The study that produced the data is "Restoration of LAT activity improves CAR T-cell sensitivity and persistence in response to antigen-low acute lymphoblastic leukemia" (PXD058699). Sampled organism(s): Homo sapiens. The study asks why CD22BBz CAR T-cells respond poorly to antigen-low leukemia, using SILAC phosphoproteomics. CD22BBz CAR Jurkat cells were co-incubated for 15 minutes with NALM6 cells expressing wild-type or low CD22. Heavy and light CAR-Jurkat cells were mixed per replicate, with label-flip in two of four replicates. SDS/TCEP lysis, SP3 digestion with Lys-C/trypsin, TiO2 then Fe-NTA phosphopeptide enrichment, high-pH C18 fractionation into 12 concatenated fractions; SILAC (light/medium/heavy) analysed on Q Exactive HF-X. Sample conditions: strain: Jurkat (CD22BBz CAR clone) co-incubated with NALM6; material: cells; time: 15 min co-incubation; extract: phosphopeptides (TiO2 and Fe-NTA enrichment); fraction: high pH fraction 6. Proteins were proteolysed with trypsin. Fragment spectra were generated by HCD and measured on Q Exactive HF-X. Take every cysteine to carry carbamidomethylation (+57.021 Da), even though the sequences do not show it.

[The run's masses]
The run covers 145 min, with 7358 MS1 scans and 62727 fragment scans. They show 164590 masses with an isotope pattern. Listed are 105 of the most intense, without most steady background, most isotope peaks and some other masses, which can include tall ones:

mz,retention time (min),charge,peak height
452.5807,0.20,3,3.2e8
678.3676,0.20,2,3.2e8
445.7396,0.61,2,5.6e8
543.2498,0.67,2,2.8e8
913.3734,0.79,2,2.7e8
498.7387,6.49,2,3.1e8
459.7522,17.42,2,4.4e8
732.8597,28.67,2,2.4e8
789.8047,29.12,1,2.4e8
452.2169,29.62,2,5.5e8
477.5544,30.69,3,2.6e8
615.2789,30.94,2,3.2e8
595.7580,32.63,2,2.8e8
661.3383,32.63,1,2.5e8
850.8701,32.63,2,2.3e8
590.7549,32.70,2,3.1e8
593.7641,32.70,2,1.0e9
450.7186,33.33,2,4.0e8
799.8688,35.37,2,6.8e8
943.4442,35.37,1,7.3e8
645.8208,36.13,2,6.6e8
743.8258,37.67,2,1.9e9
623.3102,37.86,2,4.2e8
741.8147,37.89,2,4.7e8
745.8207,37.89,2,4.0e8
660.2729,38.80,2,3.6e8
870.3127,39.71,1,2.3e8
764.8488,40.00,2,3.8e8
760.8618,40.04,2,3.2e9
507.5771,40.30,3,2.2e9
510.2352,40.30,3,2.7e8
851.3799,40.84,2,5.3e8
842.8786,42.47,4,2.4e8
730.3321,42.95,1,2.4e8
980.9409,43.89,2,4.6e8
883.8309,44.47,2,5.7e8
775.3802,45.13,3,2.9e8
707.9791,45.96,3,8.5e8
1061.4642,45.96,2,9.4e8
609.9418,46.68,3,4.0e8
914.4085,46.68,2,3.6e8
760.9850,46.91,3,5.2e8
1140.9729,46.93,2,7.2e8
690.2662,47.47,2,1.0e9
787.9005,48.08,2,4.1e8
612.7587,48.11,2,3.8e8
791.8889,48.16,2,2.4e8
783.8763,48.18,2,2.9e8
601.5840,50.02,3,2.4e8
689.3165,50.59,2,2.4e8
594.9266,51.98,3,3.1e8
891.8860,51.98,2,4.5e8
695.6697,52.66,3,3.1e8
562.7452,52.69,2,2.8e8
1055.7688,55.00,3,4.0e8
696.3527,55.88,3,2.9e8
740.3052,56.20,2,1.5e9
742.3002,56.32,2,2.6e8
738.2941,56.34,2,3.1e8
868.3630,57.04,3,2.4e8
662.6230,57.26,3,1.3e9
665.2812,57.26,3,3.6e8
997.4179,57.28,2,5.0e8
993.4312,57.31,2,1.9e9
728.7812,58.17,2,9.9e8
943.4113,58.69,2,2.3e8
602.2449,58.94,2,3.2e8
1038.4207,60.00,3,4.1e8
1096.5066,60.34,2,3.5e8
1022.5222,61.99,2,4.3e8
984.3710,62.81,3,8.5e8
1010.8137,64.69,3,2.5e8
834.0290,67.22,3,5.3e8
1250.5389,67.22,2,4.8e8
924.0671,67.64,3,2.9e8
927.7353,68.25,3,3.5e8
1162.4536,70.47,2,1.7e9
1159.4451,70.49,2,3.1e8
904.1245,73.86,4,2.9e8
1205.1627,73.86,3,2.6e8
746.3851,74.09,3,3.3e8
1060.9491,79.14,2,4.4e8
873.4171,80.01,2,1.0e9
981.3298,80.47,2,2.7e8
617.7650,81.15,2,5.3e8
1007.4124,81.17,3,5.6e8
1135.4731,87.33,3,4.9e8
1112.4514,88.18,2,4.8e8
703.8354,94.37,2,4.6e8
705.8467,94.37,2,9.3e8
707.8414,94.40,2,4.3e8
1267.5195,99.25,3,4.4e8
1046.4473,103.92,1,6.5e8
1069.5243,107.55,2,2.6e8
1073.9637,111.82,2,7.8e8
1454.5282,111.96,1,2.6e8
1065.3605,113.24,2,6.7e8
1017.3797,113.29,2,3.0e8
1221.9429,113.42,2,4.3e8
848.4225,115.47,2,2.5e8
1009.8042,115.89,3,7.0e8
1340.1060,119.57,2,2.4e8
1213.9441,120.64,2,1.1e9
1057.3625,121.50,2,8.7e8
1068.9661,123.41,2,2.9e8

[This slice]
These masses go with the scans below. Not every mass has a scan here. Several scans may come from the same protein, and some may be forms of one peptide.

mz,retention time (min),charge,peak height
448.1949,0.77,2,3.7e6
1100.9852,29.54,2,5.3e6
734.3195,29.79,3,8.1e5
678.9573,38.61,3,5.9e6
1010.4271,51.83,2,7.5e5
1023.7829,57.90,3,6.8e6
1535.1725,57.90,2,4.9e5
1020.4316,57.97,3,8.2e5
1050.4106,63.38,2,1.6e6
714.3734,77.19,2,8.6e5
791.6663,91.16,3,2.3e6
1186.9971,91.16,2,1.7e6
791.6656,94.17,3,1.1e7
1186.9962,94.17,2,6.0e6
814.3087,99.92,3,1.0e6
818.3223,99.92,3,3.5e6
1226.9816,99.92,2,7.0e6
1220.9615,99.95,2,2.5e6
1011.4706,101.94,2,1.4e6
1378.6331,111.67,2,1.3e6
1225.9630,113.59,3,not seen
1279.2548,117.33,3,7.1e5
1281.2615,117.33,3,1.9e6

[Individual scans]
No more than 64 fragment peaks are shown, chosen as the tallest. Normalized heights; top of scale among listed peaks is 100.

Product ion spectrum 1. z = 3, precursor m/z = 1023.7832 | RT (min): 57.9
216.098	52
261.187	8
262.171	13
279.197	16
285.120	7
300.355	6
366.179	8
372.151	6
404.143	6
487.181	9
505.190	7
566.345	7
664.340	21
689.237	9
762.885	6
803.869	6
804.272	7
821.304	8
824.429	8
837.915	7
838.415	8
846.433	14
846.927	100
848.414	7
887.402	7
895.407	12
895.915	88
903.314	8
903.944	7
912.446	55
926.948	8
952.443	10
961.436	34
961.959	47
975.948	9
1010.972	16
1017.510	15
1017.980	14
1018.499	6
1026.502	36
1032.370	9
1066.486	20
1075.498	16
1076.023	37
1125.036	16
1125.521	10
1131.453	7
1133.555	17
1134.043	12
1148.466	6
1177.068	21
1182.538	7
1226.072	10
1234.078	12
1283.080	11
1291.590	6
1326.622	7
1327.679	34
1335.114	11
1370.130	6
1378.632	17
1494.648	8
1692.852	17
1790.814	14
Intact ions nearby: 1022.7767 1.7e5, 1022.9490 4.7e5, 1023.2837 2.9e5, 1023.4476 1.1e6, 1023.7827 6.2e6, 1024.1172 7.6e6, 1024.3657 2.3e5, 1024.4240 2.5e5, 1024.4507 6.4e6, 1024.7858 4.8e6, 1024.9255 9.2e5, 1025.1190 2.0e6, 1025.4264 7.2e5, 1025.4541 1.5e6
Peak identities:
216.10: b2+
261.19: y2-H2O+
262.17: y2-NH3+
279.20: y2+
285.12: b3-H2O+
372.15: b4-H2O+
404.14: internal SSDN
487.18: b5-H2O+
505.19: b5+
566.35: y5+
664.34: y11++
689.24: b7-NH3+
762.89: y13-H3PO4++
804.27: b8-NH3+
821.30: b8+
824.43: y7+
846.93: y15-H3PO4++
887.40: y15-NH3++
895.92: y15++
912.45: y16-H3PO4++
952.44: b18-H3PO4++
961.44: y16++
1010.97: y17++
1026.50: y18-H3PO4++
1032.37: b10-NH3+
1066.49: y18-H2O++
1075.50: y18++
1076.02: y19-H3PO4++
1125.04: y19++
1131.45: b11-NH3+
1133.56: y20-H3PO4++
1148.47: b11+
1177.07: y21-H3PO4++
1182.54: y20++
1226.07: y21++
1234.08: y22-H3PO4++
1283.08: y22++
1291.59: y23-H3PO4++
1327.68: y11+
1335.11: y24-H3PO4++
1378.63: y25-H3PO4++
1692.85: y15-H3PO4+
1790.81: y15+
Likeliest peptide: NTSSDNSDVEVMPAQS(+79.97)PR(+6.02)EDEESSIQK(+4.03)
Chance of being right: 99%
Next best: -
Source protein: Chromodomain-helicase-DNA-binding protein 8 (CHD8, Q9HCK8)

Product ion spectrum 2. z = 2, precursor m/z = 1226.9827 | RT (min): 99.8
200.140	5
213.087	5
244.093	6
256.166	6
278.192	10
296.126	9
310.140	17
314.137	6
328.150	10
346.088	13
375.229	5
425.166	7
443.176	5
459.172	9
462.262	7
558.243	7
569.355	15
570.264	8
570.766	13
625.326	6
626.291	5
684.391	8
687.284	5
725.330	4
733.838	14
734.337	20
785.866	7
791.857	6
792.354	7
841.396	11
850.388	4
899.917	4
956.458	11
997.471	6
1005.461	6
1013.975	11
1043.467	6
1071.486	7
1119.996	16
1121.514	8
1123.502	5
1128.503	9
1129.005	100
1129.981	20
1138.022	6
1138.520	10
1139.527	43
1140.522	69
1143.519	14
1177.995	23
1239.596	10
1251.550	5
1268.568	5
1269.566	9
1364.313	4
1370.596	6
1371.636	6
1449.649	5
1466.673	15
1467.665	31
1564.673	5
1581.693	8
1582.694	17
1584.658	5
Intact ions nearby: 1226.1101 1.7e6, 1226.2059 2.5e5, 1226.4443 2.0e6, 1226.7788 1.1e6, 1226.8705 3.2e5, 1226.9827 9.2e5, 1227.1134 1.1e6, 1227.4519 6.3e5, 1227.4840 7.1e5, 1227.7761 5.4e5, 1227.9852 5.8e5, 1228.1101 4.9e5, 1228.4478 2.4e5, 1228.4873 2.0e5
Peak identities:
278.19: y2+
346.09: b3+
459.17: b4+
558.24: b5+
569.36: y4+
687.28: b6+
997.47: y8-H3PO4+
1178.00: precursor-H3PO4++
1239.60: y10-H3PO4+
Likeliest peptide: DDDLVEFS(+79.97)DLES(+79.97)EDDER(+6.02)PR(+6.02)
Chance of being right: 90%
Next best: -
Source protein: Chromodomain-helicase-DNA-binding protein 8 (CHD8, Q9HCK8)

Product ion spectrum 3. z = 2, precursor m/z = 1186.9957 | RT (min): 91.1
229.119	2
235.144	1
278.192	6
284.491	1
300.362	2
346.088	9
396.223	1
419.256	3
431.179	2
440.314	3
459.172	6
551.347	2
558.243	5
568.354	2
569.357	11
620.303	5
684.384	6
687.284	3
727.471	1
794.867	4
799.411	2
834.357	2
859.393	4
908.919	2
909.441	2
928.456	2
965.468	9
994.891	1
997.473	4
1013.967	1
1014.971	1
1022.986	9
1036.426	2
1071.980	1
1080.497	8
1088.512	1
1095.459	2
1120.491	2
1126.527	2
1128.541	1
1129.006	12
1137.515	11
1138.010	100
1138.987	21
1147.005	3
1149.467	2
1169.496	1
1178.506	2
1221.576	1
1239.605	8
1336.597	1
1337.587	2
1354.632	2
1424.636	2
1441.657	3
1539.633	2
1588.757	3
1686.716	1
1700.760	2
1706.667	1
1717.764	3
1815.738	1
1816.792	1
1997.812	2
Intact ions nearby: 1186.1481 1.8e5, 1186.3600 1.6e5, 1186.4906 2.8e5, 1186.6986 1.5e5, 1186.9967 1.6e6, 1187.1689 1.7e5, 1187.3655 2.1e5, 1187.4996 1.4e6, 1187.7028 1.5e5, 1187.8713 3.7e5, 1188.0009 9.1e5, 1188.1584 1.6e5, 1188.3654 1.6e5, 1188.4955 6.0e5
Relative to scan 2, the neutral mass is about 79.97 Da lighter. The peaks in common include that scan's b3+, b4+, b5+, b6+, y2+ and y4+.
Peak identities:
229.12: internal DL
278.19: y2+
346.09: b3+
431.18: a4+
440.31: y3+
459.17: b4+
551.35: y4-H2O+
558.24: b5+
569.36: y4+
620.30: y10-H3PO4++
684.38: y5+
687.28: b6+
794.87: y13-H3PO4++
799.41: y6+
834.36: b7+
859.39: y14-H3PO4++
908.92: y15-H3PO4++
928.46: y7+
965.47: y16-H3PO4++
997.47: y8-H3PO4+
1022.99: y17-H3PO4++
1036.43: b9+
1071.98: y17++
1080.50: y18-H3PO4++
1095.46: y8+
1120.49: y18-H2O++
1126.53: y9-H3PO4+
1138.01: precursor-H3PO4++
1239.61: y10-H3PO4+
1337.59: y10+
1354.63: y11-H3PO4+
1441.66: y12-H3PO4+
1539.63: y12+
1588.76: y13-H3PO4+
1686.72: y13+
1706.67: b15-H3PO4+
1717.76: y14-H3PO4+
1815.74: y14+
1997.81: b17-H3PO4+
Likeliest peptide: DDDLVEFSDLES(+79.97)EDDER(+6.02)PR(+6.02)
Chance of being right: 99%
Next best: -
Source protein: Chromodomain-helicase-DNA-binding protein 8 (CHD8, Q9HCK8)

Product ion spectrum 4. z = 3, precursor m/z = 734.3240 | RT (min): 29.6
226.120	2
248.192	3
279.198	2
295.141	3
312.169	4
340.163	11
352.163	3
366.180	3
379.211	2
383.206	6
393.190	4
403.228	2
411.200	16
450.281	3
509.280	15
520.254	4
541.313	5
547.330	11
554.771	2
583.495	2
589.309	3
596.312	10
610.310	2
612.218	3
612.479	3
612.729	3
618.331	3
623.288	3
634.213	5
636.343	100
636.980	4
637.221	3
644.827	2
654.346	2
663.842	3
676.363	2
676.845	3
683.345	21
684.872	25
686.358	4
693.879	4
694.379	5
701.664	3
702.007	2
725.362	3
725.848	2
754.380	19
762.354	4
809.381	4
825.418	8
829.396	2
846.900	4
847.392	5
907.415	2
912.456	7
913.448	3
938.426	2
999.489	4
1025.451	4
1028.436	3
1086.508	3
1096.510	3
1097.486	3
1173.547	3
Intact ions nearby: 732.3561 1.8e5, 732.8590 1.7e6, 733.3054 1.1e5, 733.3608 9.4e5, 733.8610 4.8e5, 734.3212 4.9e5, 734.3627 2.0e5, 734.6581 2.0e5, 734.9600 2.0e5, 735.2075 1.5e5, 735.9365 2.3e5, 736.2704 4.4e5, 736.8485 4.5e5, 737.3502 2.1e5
Peak identities:
226.12: internal PGA
312.17: a5+
340.16: b5+
383.21: a6+
393.19: b6-H2O+
411.20: b6+
509.28: y5+
596.31: y6+
683.35: y7+
701.66: precursor-H3PO4+++
754.38: y8+
762.35: b11-H3PO4+
825.42: y9+
846.90: y20-H3PO4++
912.46: y10+
999.49: y11+
1086.51: y12+
1173.55: y13+
Likeliest peptide: GGPGAAPGGAS(+79.97)PASSSSAASSPSSGR(+6.02)
Chance of being right: 90%
Next best: -
Source protein: Krueppel-like factor 16 (KLF16, Q9BXK1)

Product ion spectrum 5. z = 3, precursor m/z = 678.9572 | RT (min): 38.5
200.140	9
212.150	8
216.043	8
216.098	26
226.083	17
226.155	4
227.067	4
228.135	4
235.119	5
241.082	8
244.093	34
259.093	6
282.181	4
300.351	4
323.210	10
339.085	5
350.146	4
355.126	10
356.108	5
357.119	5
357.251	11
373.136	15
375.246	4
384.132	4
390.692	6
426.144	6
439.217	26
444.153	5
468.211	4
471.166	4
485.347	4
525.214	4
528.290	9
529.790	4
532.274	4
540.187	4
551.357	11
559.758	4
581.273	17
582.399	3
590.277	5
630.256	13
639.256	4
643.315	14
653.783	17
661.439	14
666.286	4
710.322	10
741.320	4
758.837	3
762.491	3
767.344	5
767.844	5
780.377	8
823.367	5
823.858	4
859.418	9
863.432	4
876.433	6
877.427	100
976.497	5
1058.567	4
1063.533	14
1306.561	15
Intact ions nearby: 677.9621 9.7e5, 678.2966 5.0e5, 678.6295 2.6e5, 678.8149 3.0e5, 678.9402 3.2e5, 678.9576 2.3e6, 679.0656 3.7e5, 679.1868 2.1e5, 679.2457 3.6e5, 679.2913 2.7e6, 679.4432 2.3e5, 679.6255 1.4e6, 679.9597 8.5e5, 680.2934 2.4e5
Peak identities: no ion series assigned
Likeliest peptide: no peptide assigned

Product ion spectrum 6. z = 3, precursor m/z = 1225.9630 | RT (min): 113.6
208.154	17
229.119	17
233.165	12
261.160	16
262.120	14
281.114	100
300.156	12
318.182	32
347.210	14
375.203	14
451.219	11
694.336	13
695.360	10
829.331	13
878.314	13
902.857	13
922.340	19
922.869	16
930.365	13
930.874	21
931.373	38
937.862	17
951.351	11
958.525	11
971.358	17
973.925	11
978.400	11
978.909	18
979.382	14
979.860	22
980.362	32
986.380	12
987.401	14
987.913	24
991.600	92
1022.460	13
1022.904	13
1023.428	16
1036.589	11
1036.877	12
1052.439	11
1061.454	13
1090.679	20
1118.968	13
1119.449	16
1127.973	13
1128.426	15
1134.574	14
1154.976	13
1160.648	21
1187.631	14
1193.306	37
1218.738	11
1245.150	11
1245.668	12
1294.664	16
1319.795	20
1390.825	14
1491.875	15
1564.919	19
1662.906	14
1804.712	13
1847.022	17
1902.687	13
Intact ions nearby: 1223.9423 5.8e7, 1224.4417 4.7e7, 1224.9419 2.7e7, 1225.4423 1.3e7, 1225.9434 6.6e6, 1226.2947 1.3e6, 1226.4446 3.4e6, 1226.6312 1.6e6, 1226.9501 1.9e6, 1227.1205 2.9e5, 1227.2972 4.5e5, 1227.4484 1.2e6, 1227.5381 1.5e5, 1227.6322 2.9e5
Peak identities:
958.53: y18-H3PO4++
991.60: y9+
1090.68: y10+
1134.57: b10+
1187.63: y21++
1218.74: y11+
1319.80: y12+
1390.83: y13+
1491.88: y14+
1564.92: b15-H3PO4+
1662.91: b15+
1847.02: y17+
Likeliest peptide: T(+79.97)ASPLPLR(+6.02)PDAPVEK(+4.03)S(+79.97)PEETATQVPSLESLTLK(+4.03)
Chance of being right: 55%
Next best: TAS(+79.97)PLPLR(+6.02)PDAPVEK(+4.03)S(+79.97)PEETATQVPSLESLTLK(+4.03) (30%)
Source protein: Chromodomain-helicase-DNA-binding protein 8 (CHD8, Q9HCK8)

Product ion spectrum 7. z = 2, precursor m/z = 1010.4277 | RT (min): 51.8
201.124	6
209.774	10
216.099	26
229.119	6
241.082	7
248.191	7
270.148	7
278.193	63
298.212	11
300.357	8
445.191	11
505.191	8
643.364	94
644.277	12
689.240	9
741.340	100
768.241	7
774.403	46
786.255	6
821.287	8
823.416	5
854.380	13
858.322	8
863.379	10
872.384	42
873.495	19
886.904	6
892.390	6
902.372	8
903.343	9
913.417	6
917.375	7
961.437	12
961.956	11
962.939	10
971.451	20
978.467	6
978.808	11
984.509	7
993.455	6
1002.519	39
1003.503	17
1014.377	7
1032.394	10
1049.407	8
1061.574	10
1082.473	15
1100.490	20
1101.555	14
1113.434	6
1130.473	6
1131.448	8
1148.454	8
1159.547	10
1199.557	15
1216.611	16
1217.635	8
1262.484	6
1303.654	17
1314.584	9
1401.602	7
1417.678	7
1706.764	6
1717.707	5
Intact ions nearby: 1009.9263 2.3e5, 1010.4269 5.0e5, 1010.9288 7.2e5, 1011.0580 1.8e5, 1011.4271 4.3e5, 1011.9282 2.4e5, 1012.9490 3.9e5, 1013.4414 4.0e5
Against scan 1, the neutral mass is about 1049.49 Da lighter. Shared peaks include scan 1's b2+, b5+, b8+ and b11+. Moved by the same mass: scan 1's y11+ to 278.19 (y2+ here), y15+ to 741.34 (y6+ here).
Peak identities:
201.12: internal VE-CO
216.10: b2+
229.12: internal VE
278.19: y2+
445.19: y3+
505.19: b5+
643.36: y6-H3PO4+
644.28: y5+
689.24: b7-NH3+
741.34: y6+
774.40: y7-H3PO4+
821.29: b8+
854.38: y7-H2O+
872.38: y7+
903.34: b9-NH3+
961.44: precursor-H3PO4++
971.45: y8+
1002.52: y9-H3PO4+
1032.39: b10-NH3+
1049.41: b10+
1082.47: y9-H2O+
1100.49: y9+
1130.47: b11-H2O+
1131.45: b11-NH3+
1148.45: b11+
1199.56: y10+
1216.61: y11-H3PO4+
1262.48: b12-NH3+
1303.65: y12-H3PO4+
1314.58: y11+
1401.60: y12+
1417.68: y13-H3PO4+
1706.76: y16-H3PO4+
1717.71: y15+
Likeliest peptide: NTSSDNSDVEVMPAQS(+79.97)PR(+6.02)
Chance of being right: 99%
Next best: -
Source protein: Chromodomain-helicase-DNA-binding protein 8 (CHD8, Q9HCK8)

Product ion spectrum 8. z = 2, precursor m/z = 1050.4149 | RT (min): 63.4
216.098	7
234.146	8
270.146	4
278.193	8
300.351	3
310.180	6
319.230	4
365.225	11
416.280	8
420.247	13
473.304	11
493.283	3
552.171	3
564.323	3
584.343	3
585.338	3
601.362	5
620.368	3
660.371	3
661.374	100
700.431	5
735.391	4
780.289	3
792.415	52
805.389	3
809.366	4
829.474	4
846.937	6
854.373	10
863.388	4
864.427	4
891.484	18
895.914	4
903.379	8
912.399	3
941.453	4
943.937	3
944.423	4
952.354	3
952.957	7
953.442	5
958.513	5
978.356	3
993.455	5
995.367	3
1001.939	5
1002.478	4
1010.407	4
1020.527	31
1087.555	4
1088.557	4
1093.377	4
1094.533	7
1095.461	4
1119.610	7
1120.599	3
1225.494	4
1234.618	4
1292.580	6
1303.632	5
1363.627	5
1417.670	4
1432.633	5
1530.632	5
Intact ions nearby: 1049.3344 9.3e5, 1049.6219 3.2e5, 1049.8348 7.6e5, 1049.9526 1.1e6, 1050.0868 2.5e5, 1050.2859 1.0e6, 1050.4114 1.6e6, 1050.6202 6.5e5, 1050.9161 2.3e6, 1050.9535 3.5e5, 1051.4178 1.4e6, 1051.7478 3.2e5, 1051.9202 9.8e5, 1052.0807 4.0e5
Peak identities:
216.10: b2+
278.19: y2+
365.23: y3+
493.28: y4+
564.32: y5+
661.37: y6+
792.42: y7+
891.48: y8+
1020.53: y9+
1234.62: y11+
Likeliest peptide: NTSS(+79.97)DNS(+79.97)DVEVMPAQSPR(+6.02)
Chance of being right: 50%
Next best: NTS(+79.97)SDNS(+79.97)DVEVMPAQSPR(+6.02) (45%)
Source protein: Chromodomain-helicase-DNA-binding protein 8 (CHD8, Q9HCK8)

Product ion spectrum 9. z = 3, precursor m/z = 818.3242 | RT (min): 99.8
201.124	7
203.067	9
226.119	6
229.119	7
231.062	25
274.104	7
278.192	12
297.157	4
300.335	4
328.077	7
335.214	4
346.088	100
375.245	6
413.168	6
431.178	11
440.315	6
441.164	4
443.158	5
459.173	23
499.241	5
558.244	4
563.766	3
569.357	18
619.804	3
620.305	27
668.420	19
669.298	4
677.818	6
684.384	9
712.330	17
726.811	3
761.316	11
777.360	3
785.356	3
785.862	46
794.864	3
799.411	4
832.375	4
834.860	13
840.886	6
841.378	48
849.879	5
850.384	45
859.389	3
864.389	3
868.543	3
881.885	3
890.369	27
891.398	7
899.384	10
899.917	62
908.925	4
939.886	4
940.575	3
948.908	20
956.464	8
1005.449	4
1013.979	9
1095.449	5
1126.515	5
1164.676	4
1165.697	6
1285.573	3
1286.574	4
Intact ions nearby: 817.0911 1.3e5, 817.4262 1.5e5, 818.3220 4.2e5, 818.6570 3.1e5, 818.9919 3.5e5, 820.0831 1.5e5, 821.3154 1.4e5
The same neutral mass as scan 2, in a different charge state and at about the same time. Shared peaks include scan 2's b3+, b4+, b5+, y2+ and y4+.
Peak identities:
201.12: internal DL-CO
203.07: a2+
229.12: internal DL
231.06: b2+
278.19: y2+
328.08: b3-H2O+
346.09: b3+
431.18: a4+
440.32: y3+
441.16: b4-H2O+
459.17: b4+
499.24: y8-H3PO4++
558.24: b5+
563.77: y9-H3PO4++
569.36: y4+
620.31: y10-H3PO4++
669.30: y10++
677.82: y11-H3PO4++
684.38: y5+
726.81: y11++
761.32: y12-H3PO4++
799.41: y6+
834.86: y13-H3PO4++
948.91: y15-H3PO4++
1005.45: y16-H3PO4++
1095.45: y8+
1126.52: y9-H3PO4+
Likeliest peptide: DDDLVEFS(+79.97)DLES(+79.97)EDDER(+6.02)PR(+6.02)
Chance of being right: 99%
Next best: -
Source protein: Chromodomain-helicase-DNA-binding protein 8 (CHD8, Q9HCK8)

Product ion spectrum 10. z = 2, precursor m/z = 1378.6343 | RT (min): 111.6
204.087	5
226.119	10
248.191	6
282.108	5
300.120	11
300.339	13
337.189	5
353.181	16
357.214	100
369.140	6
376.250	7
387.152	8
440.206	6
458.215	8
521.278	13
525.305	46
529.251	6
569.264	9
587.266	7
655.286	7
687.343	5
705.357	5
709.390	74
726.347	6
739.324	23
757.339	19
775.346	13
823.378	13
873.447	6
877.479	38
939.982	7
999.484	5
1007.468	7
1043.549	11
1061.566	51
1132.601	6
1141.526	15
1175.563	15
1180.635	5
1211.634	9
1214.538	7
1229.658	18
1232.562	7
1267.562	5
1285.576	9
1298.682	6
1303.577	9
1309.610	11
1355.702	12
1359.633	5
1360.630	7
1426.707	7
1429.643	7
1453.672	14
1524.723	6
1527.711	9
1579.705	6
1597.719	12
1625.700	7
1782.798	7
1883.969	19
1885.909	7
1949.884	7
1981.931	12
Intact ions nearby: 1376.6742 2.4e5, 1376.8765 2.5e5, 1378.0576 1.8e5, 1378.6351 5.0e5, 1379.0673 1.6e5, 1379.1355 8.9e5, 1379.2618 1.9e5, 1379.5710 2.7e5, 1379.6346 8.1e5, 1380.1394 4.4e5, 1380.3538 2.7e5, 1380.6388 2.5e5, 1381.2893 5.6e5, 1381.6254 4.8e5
Peak identities:
226.12: internal PAG
282.11: internal PSD-H2O
300.12: internal PSD
337.19: internal PAPA
353.18: internal PAPS
357.21: y4+
387.15: internal SPSD
525.31: y6+
709.39: y8+
757.34: b8-H2O+
775.35: b8+
877.48: y10+
1043.55: y12-H2O+
1061.57: y12+
1132.60: y13+
1211.63: y14-H2O+
1214.54: b12-H2O+
1229.66: y14+
1232.56: b12+
1285.58: b13-H2O+
1298.68: y15-H3PO4+
1303.58: b13+
1355.70: y16-H3PO4+
1360.63: b14+
1429.64: b15-H3PO4+
1453.67: y16+
1524.72: y17+
1597.72: b17-H3PO4+
1883.97: y21-H3PO4+
1949.88: b21-H3PO4+
1981.93: y21+
Likeliest peptide: STSPSDSLPCSLAGS(+79.97)PAPSPAPSPAPAGL
Chance of being right: 90%
Next best: -
Source protein: Krueppel-like factor 16 (KLF16, Q9BXK1)

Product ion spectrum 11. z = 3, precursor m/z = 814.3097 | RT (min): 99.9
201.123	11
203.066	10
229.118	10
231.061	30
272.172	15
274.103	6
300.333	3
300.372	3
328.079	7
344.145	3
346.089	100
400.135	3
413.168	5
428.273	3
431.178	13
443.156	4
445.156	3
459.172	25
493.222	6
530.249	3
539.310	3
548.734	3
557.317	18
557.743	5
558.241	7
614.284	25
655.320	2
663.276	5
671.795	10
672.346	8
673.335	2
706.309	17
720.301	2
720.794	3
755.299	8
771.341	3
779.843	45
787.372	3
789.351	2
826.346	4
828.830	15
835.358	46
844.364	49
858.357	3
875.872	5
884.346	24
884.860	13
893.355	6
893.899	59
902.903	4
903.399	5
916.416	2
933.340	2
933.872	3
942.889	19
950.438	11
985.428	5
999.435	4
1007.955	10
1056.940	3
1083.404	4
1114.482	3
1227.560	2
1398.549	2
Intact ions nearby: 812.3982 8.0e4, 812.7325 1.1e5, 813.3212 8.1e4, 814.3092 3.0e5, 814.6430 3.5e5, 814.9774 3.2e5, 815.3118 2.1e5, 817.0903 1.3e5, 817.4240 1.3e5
Relative to scan 9, this peptide measures about 12.04 Da lighter. The peaks in common include that scan's b2+, b3+, b4+ and b5+. Shifted by that mass: that scan's y3+ to 428.27, y4+ to 557.32, y5+ to 672.35, y6+ to 787.37, y8+ to 1083.40.
Peak identities:
201.12: internal DL-CO
203.07: a2+
229.12: internal DL
231.06: b2+
272.17: y2+
328.08: b3-H2O+
344.15: internal DDL
346.09: b3+
428.27: y3+
431.18: a4+
459.17: b4+
493.22: y8-H3PO4++
530.25: a5+
539.31: y4-H2O+
557.32: y4+
557.74: y9-H3PO4++
558.24: b5+
614.28: y10-H3PO4++
655.32: y5-NH3+
663.28: y10++
671.80: y11-H3PO4++
672.35: y5+
720.79: y11++
755.30: y12-H3PO4++
787.37: y6+
828.83: y13-H3PO4++
893.36: y14-H3PO4++
916.42: y7+
933.34: y14-H2O++
942.89: y15-H3PO4++
985.43: y8-H3PO4+
999.44: y16-H3PO4++
1056.94: y17-H3PO4++
1083.40: y8+
1114.48: y9-H3PO4+
1227.56: y10-H3PO4+
Likeliest peptide: DDDLVEFS(+79.97)DLES(+79.97)EDDERPR
Chance of being right: 99%
Next best: -
Source protein: Chromodomain-helicase-DNA-binding protein 8 (CHD8, Q9HCK8)

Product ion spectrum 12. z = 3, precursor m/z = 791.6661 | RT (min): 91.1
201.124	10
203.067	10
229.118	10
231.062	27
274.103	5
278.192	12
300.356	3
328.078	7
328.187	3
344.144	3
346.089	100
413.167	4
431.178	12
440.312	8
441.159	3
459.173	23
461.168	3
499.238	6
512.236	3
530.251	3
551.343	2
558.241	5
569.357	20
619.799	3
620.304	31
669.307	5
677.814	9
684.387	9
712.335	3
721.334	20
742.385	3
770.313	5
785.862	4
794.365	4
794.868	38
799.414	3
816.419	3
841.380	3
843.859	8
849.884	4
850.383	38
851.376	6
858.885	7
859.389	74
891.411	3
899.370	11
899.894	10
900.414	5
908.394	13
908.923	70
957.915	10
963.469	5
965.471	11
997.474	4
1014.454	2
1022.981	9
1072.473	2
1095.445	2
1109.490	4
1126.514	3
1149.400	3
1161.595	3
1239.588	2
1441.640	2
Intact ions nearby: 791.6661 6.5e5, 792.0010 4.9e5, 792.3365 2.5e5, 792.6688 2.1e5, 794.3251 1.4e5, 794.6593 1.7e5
The same neutral mass as scan 3, in a different charge state and at about the same time. The peaks in common include that scan's b4+, b5+, y2+, y3+, y4+, y5+, y6+ and y8+.
Peak identities:
201.12: internal DL-CO
203.07: a2+
229.12: internal DL
231.06: b2+
278.19: y2+
328.08: b3-H2O+
328.19: internal DLV
344.14: internal DDL
346.09: b3+
431.18: a4+
440.31: y3+
441.16: b4-H2O+
459.17: b4+
499.24: y8-H3PO4++
551.34: y4-H2O+
558.24: b5+
569.36: y4+
620.30: y10-H3PO4++
677.81: y11-H3PO4++
684.39: y5+
721.33: y12-H3PO4++
770.31: y12++
794.87: y13-H3PO4++
799.41: y6+
843.86: y13++
859.39: y14-H3PO4++
899.37: y14-H2O++
908.92: y15-H3PO4++
957.92: y15++
965.47: y16-H3PO4++
997.47: y8-H3PO4+
1014.45: y16++
1022.98: y17-H3PO4++
1095.45: y8+
1126.51: y9-H3PO4+
1239.59: y10-H3PO4+
1441.64: y12-H3PO4+
Likeliest peptide: DDDLVEFSDLES(+79.97)EDDER(+6.02)PR(+6.02)
Chance of being right: 99%
Next best: -
Source protein: Chromodomain-helicase-DNA-binding protein 8 (CHD8, Q9HCK8)

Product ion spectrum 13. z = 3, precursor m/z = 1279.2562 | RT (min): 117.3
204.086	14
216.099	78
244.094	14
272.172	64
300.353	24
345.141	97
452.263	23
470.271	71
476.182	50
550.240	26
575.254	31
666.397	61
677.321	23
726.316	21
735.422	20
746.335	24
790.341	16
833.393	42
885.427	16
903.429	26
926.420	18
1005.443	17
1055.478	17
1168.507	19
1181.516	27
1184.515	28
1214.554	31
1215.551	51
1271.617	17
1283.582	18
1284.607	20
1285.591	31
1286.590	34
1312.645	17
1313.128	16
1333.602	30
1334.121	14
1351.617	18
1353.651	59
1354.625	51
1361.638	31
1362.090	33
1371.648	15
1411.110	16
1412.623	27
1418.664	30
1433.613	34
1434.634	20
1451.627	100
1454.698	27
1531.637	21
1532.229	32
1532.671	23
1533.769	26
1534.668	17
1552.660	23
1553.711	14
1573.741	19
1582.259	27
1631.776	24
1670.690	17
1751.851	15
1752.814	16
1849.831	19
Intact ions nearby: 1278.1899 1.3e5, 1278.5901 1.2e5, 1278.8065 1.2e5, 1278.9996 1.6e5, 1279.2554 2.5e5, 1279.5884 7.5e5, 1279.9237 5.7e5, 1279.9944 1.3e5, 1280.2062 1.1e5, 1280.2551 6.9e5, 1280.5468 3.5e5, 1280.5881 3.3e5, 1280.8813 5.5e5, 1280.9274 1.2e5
Peak identities:
216.10: b2+
272.17: y2+
345.14: b3+
452.26: y4-H2O+
470.27: y4+
476.18: b4+
575.25: b5+
666.40: y6+
677.32: y13-H3PO4++
726.32: y13++
735.42: y7-H3PO4+
790.34: b8+
833.39: y7+
885.43: b9-H2O+
903.43: b9+
1005.44: y9+
1168.51: y10+
1284.61: y24-H3PO4++
1333.60: y24++
1353.65: y13-H3PO4+
1361.64: y26-H3PO4++
1433.61: y13-H2O+
1451.63: y13+
1454.70: y14-H3PO4+
1534.67: y14-H2O+
1552.66: y14+
1582.26: y31-H3PO4++
1631.78: y32-H3PO4++
1751.85: y17-H3PO4+
1752.81: y16+
1849.83: y17+
Likeliest peptide: SQEMVTGGILGPGNHLLDS(+79.97)PSLTPGEYGDS(+79.97)PVPTPR
Chance of being right: 90%
Next best: -
Source protein: Chromodomain-helicase-DNA-binding protein 8 (CHD8, Q9HCK8)

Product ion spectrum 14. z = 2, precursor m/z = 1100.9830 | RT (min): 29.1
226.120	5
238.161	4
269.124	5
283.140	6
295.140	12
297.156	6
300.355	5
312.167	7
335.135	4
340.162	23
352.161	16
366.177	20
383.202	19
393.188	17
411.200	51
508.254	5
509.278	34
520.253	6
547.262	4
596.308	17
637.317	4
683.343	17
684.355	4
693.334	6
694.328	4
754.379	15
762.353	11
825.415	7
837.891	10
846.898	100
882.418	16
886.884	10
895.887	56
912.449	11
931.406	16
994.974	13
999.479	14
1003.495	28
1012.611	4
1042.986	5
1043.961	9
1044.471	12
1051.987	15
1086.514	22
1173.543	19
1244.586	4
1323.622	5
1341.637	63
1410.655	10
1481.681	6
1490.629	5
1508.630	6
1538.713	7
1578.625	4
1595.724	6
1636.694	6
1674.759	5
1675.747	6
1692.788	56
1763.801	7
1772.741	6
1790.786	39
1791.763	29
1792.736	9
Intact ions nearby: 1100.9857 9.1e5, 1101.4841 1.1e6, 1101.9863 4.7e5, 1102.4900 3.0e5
The same neutral mass as scan 4, in a different charge state. The peaks in common include that scan's y6+, y7+, y8+, y9+, y10+, y11+, y12+ and y13+.
Peak identities:
226.12: internal PGA
238.16: y2+
269.12: b4+
283.14: internal GPGA
297.16: internal PGAA
312.17: a5+
340.16: b5+
383.20: a6+
393.19: b6-H2O+
411.20: b6+
508.25: b7+
509.28: y5+
547.26: b8-H2O+
596.31: y6+
683.34: y7+
693.33: b10+
754.38: y8+
762.35: b11-H3PO4+
825.42: y9+
846.90: y20-H3PO4++
882.42: y21-H3PO4++
886.88: y20-H2O++
895.89: y20++
912.45: y10+
931.41: y21++
994.97: y24-H3PO4++
999.48: y11+
1043.96: y24++
1044.47: y24++ isotope
1051.99: precursor-H3PO4++
1086.51: y12+
1173.54: y13+
1244.59: y14+
1323.62: y15-H2O+
1341.64: y15+
1410.66: y16-H3PO4+
1490.63: y16-H2O+
1508.63: y16+
1538.71: y18-H3PO4+
1595.72: y19-H3PO4+
1636.69: y18+
1692.79: y20-H3PO4+
Likeliest peptide: GGPGAAPGGAS(+79.97)PASSSSAASSPSSGR(+6.02)
Chance of being right: 99%
Next best: -
Source protein: Krueppel-like factor 16 (KLF16, Q9BXK1)

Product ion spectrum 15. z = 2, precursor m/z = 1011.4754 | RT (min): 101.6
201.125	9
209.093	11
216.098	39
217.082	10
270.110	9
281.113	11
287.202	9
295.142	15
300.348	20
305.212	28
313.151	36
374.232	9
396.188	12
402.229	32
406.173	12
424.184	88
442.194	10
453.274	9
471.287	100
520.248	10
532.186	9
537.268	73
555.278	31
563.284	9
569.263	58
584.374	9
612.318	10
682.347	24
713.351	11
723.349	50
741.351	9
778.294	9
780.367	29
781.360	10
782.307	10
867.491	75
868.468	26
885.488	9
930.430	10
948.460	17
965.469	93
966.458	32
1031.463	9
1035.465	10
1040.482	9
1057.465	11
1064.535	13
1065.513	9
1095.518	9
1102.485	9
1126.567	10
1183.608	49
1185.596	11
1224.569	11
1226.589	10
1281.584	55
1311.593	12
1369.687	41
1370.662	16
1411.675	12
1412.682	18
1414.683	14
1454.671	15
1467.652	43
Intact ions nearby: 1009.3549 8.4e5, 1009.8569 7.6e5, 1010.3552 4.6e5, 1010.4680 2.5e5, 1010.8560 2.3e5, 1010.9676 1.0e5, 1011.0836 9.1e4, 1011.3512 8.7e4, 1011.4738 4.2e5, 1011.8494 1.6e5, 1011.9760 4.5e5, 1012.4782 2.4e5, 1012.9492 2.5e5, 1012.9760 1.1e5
Peak identities:
209.09: b2-H2O+
216.10: internal SQ
287.20: y3-H2O+
295.14: internal PSQ-H2O
305.21: y3+
313.15: internal PSQ
374.23: y4-H3PO4+
424.18: b4-H2O+
442.19: b4+
471.29: y5-H3PO4+
537.27: b5-H2O+
555.28: b5+
569.26: y5+
584.37: y6-H3PO4+
612.32: internal PSQLW
682.35: y6+
723.35: b6-H2O+
741.35: b6+
780.37: b7-H2O+
781.36: b7-NH3+
867.49: y9-H3PO4+
965.47: y9+
1057.47: b9+
1064.54: y10+
1183.61: y12-H3PO4+
1224.57: y11+
1281.58: y12+
1369.69: y13-H3PO4+
1467.65: y13+
Likeliest peptide: EPSQLWGCVPGELPS(+79.97)PGK(+4.03)
Chance of being right: 99%
Next best: -
Source protein: Krueppel-like factor 6 (KLF6, Q99612)

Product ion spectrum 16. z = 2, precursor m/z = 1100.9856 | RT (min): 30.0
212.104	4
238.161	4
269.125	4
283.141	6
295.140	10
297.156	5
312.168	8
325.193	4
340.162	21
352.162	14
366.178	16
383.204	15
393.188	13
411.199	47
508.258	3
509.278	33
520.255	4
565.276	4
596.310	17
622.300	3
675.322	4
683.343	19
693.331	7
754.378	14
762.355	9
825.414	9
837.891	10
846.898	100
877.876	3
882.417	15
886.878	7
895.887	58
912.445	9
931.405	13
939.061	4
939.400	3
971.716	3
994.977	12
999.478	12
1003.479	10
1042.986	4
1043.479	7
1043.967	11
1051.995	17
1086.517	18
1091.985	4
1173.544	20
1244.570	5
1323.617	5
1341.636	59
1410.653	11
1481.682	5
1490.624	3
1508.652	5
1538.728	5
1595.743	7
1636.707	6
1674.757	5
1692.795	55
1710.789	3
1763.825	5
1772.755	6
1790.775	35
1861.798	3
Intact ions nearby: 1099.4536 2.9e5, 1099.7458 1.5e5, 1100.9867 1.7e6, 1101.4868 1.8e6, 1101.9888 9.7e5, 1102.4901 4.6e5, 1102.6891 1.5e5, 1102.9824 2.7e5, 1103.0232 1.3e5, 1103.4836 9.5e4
The same precursor as scan 14. Recurring here: that scan's y13+, y14+, y15+, y16+, y18+, y20++, y21++ and y24++.
Peak identities:
212.10: b3+
238.16: y2+
269.13: b4+
283.14: internal GPGA
297.16: internal PGAA
312.17: a5+
325.19: y3+
340.16: b5+
383.20: a6+
393.19: b6-H2O+
411.20: b6+
508.26: b7+
509.28: y5+
565.28: b8+
596.31: y6+
622.30: b9+
675.32: b10-H2O+
683.34: y7+
693.33: b10+
754.38: y8+
762.36: b11-H3PO4+
825.41: y9+
846.90: y20-H3PO4++
882.42: y21-H3PO4++
886.88: y20-H2O++
895.89: y20++
912.45: y10+
931.41: y21++
994.98: y24-H3PO4++
999.48: y11+
1043.97: y24++
1052.00: precursor-H3PO4++
1086.52: y12+
1091.99: precursor-H2O++
1173.54: y13+
1244.57: y14+
1323.62: y15-H2O+
1341.64: y15+
1410.65: y16-H3PO4+
1481.68: y17-H3PO4+
1490.62: y16-H2O+
1508.65: y16+
1538.73: y18-H3PO4+
1595.74: y19-H3PO4+
1636.71: y18+
1692.80: y20-H3PO4+
1763.83: y21-H3PO4+
1772.76: y20-H2O+
1790.78: y20+
1861.80: y21+
Likeliest peptide: GGPGAAPGGAS(+79.97)PASSSSAASSPSSGR(+6.02)
Chance of being right: 99%
Next best: -
Source protein: Krueppel-like factor 16 (KLF16, Q9BXK1)

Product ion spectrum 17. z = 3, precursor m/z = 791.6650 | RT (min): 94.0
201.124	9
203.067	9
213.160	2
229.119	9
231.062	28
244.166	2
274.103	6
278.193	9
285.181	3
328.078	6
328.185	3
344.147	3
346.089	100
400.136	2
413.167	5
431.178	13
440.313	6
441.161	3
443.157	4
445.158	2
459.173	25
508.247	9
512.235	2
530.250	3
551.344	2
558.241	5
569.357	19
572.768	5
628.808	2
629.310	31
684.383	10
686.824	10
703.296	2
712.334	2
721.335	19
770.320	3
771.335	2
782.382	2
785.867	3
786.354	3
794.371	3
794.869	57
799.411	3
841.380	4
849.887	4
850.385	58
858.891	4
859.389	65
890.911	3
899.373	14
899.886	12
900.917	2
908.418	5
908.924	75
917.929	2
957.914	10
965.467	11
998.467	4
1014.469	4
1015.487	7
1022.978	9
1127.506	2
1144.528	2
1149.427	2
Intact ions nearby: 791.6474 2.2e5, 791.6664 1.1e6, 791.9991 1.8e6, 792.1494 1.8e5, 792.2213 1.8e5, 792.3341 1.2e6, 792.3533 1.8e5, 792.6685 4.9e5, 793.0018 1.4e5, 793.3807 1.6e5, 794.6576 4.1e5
The same precursor as scan 12, but 3 min later. A modification may sit on another residue here, which would move the fragments between the two sites. Shared peaks include that scan's b5+, y2+, y3+, y4+, y5+, y6+, y12++ and y15++.
Peak identities:
201.12: internal DL-CO
203.07: a2+
213.16: internal LV
229.12: internal DL
231.06: b2+
278.19: y2+
285.18: y4++
328.08: b3-H2O+
328.19: internal DLV
344.15: internal DDL
346.09: b3+
431.18: a4+
440.31: y3+
441.16: b4-H2O+
459.17: b4+
508.25: y8++
530.25: a5+
551.34: y4-H2O+
558.24: b5+
569.36: y4+
572.77: y9++
629.31: y10++
684.38: y5+
686.82: y11++
721.34: y12-H3PO4++
770.32: y12++
782.38: y6-NH3+
794.87: y13-H3PO4++
799.41: y6+
859.39: y14-H3PO4++
899.37: y14-H2O++
908.92: y15-H3PO4++
957.91: y15++
965.47: y16-H3PO4++
998.47: y8-NH3+
1015.49: y8+
1022.98: y17-H3PO4++
1127.51: y9-NH3+
1144.53: y9+
Likeliest peptide: DDDLVEFS(+79.97)DLESEDDER(+6.02)PR(+6.02)
Chance of being right: 99%
Next best: -
Source protein: Chromodomain-helicase-DNA-binding protein 8 (CHD8, Q9HCK8)

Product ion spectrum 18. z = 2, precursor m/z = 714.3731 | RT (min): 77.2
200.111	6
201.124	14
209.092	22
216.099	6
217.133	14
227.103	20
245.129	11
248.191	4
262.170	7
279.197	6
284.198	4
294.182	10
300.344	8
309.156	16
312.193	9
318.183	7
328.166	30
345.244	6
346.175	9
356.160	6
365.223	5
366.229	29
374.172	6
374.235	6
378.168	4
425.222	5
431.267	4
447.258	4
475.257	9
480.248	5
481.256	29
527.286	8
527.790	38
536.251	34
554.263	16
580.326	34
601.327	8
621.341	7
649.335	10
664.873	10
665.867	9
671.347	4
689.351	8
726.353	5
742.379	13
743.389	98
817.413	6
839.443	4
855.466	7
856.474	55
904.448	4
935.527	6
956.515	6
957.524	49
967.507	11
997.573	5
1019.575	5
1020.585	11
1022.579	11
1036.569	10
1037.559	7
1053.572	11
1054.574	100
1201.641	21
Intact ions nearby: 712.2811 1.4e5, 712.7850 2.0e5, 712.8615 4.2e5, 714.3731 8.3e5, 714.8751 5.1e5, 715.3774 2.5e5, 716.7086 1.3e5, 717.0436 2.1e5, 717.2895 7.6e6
Peak identities:
209.09: b2-H2O+
216.10: internal SQ
217.13: internal PF-CO
227.10: b2+
245.13: internal PF
262.17: y2-NH3+
279.20: y2+
294.18: internal PTI-H2O
312.19: internal PTI
346.18: a3+
356.16: b3-H2O+
366.23: y3+
374.17: b3+
378.17: internal YVD
475.26: internal PTIY
481.26: y4+
527.79: y9++
554.26: b5-H2O+
580.33: y5+
601.33: y10++
689.35: internal PTIYVD
743.39: y6+
839.44: y7-NH3+
856.47: y7+
957.52: y8+
1036.57: y9-H2O+
1054.57: y9+
1201.64: y10+
Likeliest peptide: EPFPTIYVDSQK(+4.03)
Chance of being right: 99%
Next best: -
Source protein: Asparagine--tRNA ligase, cytoplasmic (NARS1, O43776)

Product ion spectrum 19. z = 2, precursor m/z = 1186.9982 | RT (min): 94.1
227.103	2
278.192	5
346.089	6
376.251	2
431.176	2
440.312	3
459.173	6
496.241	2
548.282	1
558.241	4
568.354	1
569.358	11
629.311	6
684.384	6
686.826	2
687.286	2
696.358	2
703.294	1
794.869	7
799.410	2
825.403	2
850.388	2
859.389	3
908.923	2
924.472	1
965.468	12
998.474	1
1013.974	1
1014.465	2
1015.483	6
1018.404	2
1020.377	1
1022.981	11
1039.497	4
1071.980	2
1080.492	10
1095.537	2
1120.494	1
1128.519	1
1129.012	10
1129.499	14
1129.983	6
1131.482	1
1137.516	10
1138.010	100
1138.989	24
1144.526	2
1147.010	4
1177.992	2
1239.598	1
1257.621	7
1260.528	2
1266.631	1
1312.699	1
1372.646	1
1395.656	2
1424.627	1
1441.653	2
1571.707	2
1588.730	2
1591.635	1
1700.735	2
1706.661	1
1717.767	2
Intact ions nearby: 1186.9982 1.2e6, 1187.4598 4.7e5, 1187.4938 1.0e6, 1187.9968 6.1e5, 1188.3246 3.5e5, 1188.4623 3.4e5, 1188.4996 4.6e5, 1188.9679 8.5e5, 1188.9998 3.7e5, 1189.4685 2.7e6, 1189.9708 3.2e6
The same precursor as scan 3, but 3 min later. A modification may sit on another residue here, which would move the fragments between the two sites. Shared peaks include that scan's b5+, b6+, y2+, y3+, y4+, y5+, y6+ and y17++.
Peak identities:
278.19: y2+
346.09: b3+
431.18: a4+
440.31: y3+
459.17: b4+
558.24: b5+
569.36: y4+
629.31: y10++
684.38: y5+
686.83: y11++
687.29: b6+
794.87: y13-H3PO4++
799.41: y6+
859.39: y14-H3PO4++
908.92: y15-H3PO4++
965.47: y16-H3PO4++
998.47: y8-NH3+
1014.47: y16++
1015.48: y8+
1018.40: b9-H3PO4+
1022.98: y17-H3PO4++
1071.98: y17++
1080.49: y18-H3PO4++
1120.49: y18-H2O++
1129.50: y18++
1131.48: b10-H3PO4+
1138.01: precursor-H3PO4++
1144.53: y9+
1177.99: precursor-H2O++
1239.60: y10-H2O+
1257.62: y10+
1260.53: b11-H3PO4+
1372.65: y11+
1441.65: y12-H3PO4+
1588.73: y13-H3PO4+
1591.64: b14-H3PO4+
1706.66: b15-H3PO4+
1717.77: y14-H3PO4+
Likeliest peptide: DDDLVEFS(+79.97)DLESEDDER(+6.02)PR(+6.02)
Chance of being right: 99%
Next best: -
Source protein: Chromodomain-helicase-DNA-binding protein 8 (CHD8, Q9HCK8)

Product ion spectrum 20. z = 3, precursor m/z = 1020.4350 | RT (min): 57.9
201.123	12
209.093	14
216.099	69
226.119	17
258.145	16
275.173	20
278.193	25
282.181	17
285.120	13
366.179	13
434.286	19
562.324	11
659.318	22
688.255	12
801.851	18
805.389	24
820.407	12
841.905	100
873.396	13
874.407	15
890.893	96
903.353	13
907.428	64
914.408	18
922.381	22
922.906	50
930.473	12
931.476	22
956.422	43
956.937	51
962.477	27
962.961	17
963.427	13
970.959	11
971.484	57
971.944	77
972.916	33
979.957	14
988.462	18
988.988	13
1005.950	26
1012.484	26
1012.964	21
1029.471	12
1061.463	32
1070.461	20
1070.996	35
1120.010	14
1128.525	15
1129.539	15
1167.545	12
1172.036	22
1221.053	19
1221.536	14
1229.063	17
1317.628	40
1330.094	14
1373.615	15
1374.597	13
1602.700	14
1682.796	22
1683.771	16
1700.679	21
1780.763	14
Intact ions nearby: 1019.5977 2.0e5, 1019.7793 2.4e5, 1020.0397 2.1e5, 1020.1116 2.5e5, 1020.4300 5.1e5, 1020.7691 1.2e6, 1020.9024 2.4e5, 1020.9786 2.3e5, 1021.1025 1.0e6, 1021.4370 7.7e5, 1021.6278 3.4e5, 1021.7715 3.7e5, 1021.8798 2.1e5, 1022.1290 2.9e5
Compared with scan 1, this peptide measures about 10.04 Da lighter. Recurring here: scan 1's b2+. Shifted by that mass, divided by the ion's charge: scan 1's y11+ to 1317.63, y11++ to 659.32, y15+ to 1780.76, y15++ to 890.89, y16++ to 956.42.
Peak identities:
201.12: internal SI
216.10: b2+
258.15: y2-NH3+
275.17: y2+
285.12: b3-H2O+
562.32: y5+
659.32: y11++
688.26: b7-H2O+
820.41: y7+
841.91: y15-H3PO4++
890.89: y15++
907.43: y16-H3PO4++
956.42: y16++
1005.95: y17++
1061.46: y18-H2O++
1070.46: y18++
1071.00: y19-H3PO4++
1120.01: y19++
1128.53: y20-H3PO4++
1172.04: y21-H3PO4++
1221.05: y21++
1229.06: y22-H3PO4++
1317.63: y11+
1330.09: y24-H3PO4++
1373.62: y25-H3PO4++
1682.80: y15-H3PO4+
1780.76: y15+
Likeliest peptide: NTSSDNSDVEVMPAQS(+79.97)PREDEESSIQK
Chance of being right: 99%
Next best: -
Source protein: Chromodomain-helicase-DNA-binding protein 8 (CHD8, Q9HCK8)

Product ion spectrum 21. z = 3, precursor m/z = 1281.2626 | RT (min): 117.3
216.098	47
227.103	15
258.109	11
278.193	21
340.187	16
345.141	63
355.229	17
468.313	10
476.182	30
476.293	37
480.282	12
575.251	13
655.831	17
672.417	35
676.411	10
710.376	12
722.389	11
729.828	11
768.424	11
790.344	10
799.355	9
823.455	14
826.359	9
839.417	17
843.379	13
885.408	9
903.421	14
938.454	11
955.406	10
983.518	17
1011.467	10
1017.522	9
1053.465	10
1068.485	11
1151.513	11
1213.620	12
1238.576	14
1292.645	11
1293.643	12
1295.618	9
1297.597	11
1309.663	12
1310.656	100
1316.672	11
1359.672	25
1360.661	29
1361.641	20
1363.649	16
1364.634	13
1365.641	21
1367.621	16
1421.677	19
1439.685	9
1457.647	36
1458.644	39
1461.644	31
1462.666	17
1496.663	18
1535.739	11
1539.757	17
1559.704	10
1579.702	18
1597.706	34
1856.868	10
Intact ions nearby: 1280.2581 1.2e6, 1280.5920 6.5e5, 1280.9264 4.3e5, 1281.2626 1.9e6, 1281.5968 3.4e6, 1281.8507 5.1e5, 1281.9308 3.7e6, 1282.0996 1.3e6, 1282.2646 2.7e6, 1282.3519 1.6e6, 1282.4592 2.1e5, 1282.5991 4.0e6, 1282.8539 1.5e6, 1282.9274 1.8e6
Peak identities:
216.10: b2+
278.19: y2+
345.14: b3+
476.18: b4+
476.29: y4+
575.25: b5+
672.42: y6+
790.34: b8+
839.42: y7+
885.41: b9-H2O+
903.42: b9+
1011.47: y9+
1359.67: y13-H3PO4+
1364.63: y26-H3PO4++
1457.65: y13+
1458.64: y13+ isotope
Likeliest peptide: SQEMVTGGILGPGNHLLDS(+79.97)PSLTPGEYGDS(+79.97)PVPTPR(+6.02)
Chance of being right: 50%
Next best: SQEMVTGGILGPGNHLLDSPSLT(+79.97)PGEYGDS(+79.97)PVPTPR(+6.02) (25%); SQEMVTGGILGPGNHLLDSPS(+79.97)LTPGEYGDS(+79.97)PVPTPR(+6.02) (15%)
Source protein: Chromodomain-helicase-DNA-binding protein 8 (CHD8, Q9HCK8)

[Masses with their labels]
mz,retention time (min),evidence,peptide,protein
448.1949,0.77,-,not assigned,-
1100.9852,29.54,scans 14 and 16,GGPGAAPGGAS(+79.97)PASSSSAASSPSSGR(+6.02),KLF16
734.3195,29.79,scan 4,GGPGAAPGGAS(+79.97)PASSSSAASSPSSGR(+6.02),KLF16
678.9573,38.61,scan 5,not assigned,-
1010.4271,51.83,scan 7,NTSSDNSDVEVMPAQS(+79.97)PR(+6.02),CHD8
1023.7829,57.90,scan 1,NTSSDNSDVEVMPAQS(+79.97)PR(+6.02)EDEESSIQK(+4.03),CHD8
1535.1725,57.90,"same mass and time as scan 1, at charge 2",NTSSDNSDVEVMPAQS(+79.97)PR(+6.02)EDEESSIQK(+4.03),CHD8
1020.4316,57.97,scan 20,NTSSDNSDVEVMPAQS(+79.97)PREDEESSIQK,CHD8
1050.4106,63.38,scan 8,NTSS(+79.97)DNS(+79.97)DVEVMPAQSPR(+6.02) (site uncertain),CHD8
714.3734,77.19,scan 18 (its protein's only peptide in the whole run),EPFPTIYVDSQK(+4.03),NARS1 (rests on one peptide)
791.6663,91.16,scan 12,DDDLVEFSDLES(+79.97)EDDER(+6.02)PR(+6.02),CHD8
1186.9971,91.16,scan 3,DDDLVEFSDLES(+79.97)EDDER(+6.02)PR(+6.02),CHD8
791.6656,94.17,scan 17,DDDLVEFS(+79.97)DLESEDDER(+6.02)PR(+6.02),CHD8
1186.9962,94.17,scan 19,DDDLVEFS(+79.97)DLESEDDER(+6.02)PR(+6.02),CHD8
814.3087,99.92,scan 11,DDDLVEFS(+79.97)DLES(+79.97)EDDERPR,CHD8
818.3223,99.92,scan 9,DDDLVEFS(+79.97)DLES(+79.97)EDDER(+6.02)PR(+6.02),CHD8
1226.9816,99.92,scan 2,DDDLVEFS(+79.97)DLES(+79.97)EDDER(+6.02)PR(+6.02),CHD8
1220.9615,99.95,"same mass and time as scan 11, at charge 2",DDDLVEFS(+79.97)DLES(+79.97)EDDERPR,CHD8
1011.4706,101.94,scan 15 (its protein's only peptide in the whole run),EPSQLWGCVPGELPS(+79.97)PGK(+4.03),KLF6 (rests on one peptide)
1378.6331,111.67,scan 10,STSPSDSLPCSLAGS(+79.97)PAPSPAPSPAPAGL,KLF16
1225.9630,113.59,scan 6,T(+79.97)ASPLPLR(+6.02)PDAPVEK(+4.03)S(+79.97)PEETATQVPSLESLTLK(+4.03) (site uncertain),CHD8
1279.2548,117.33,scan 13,SQEMVTGGILGPGNHLLDS(+79.97)PSLTPGEYGDS(+79.97)PVPTPR,CHD8
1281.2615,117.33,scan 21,SQEMVTGGILGPGNHLLDS(+79.97)PSLTPGEYGDS(+79.97)PVPTPR(+6.02) (site uncertain),CHD8

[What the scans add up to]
- Scans 1, 2, 3, 6, 7, 8, 9, 11, 12, 13, 17, 19, 20 and 21: 5 peptides of Chromodomain-helicase-DNA-binding protein 8 (CHD8, Q9HCK8). These scans cover residues 547-573, 1413-1431, 1993-2025 and 2182-2217 of its 2581 residues.
- Scans 4, 10, 14 and 16: 2 peptides of Krueppel-like factor 16 (KLF16, Q9BXK1). These scans cover residues 89-114 and 224-252 of its 252 residues.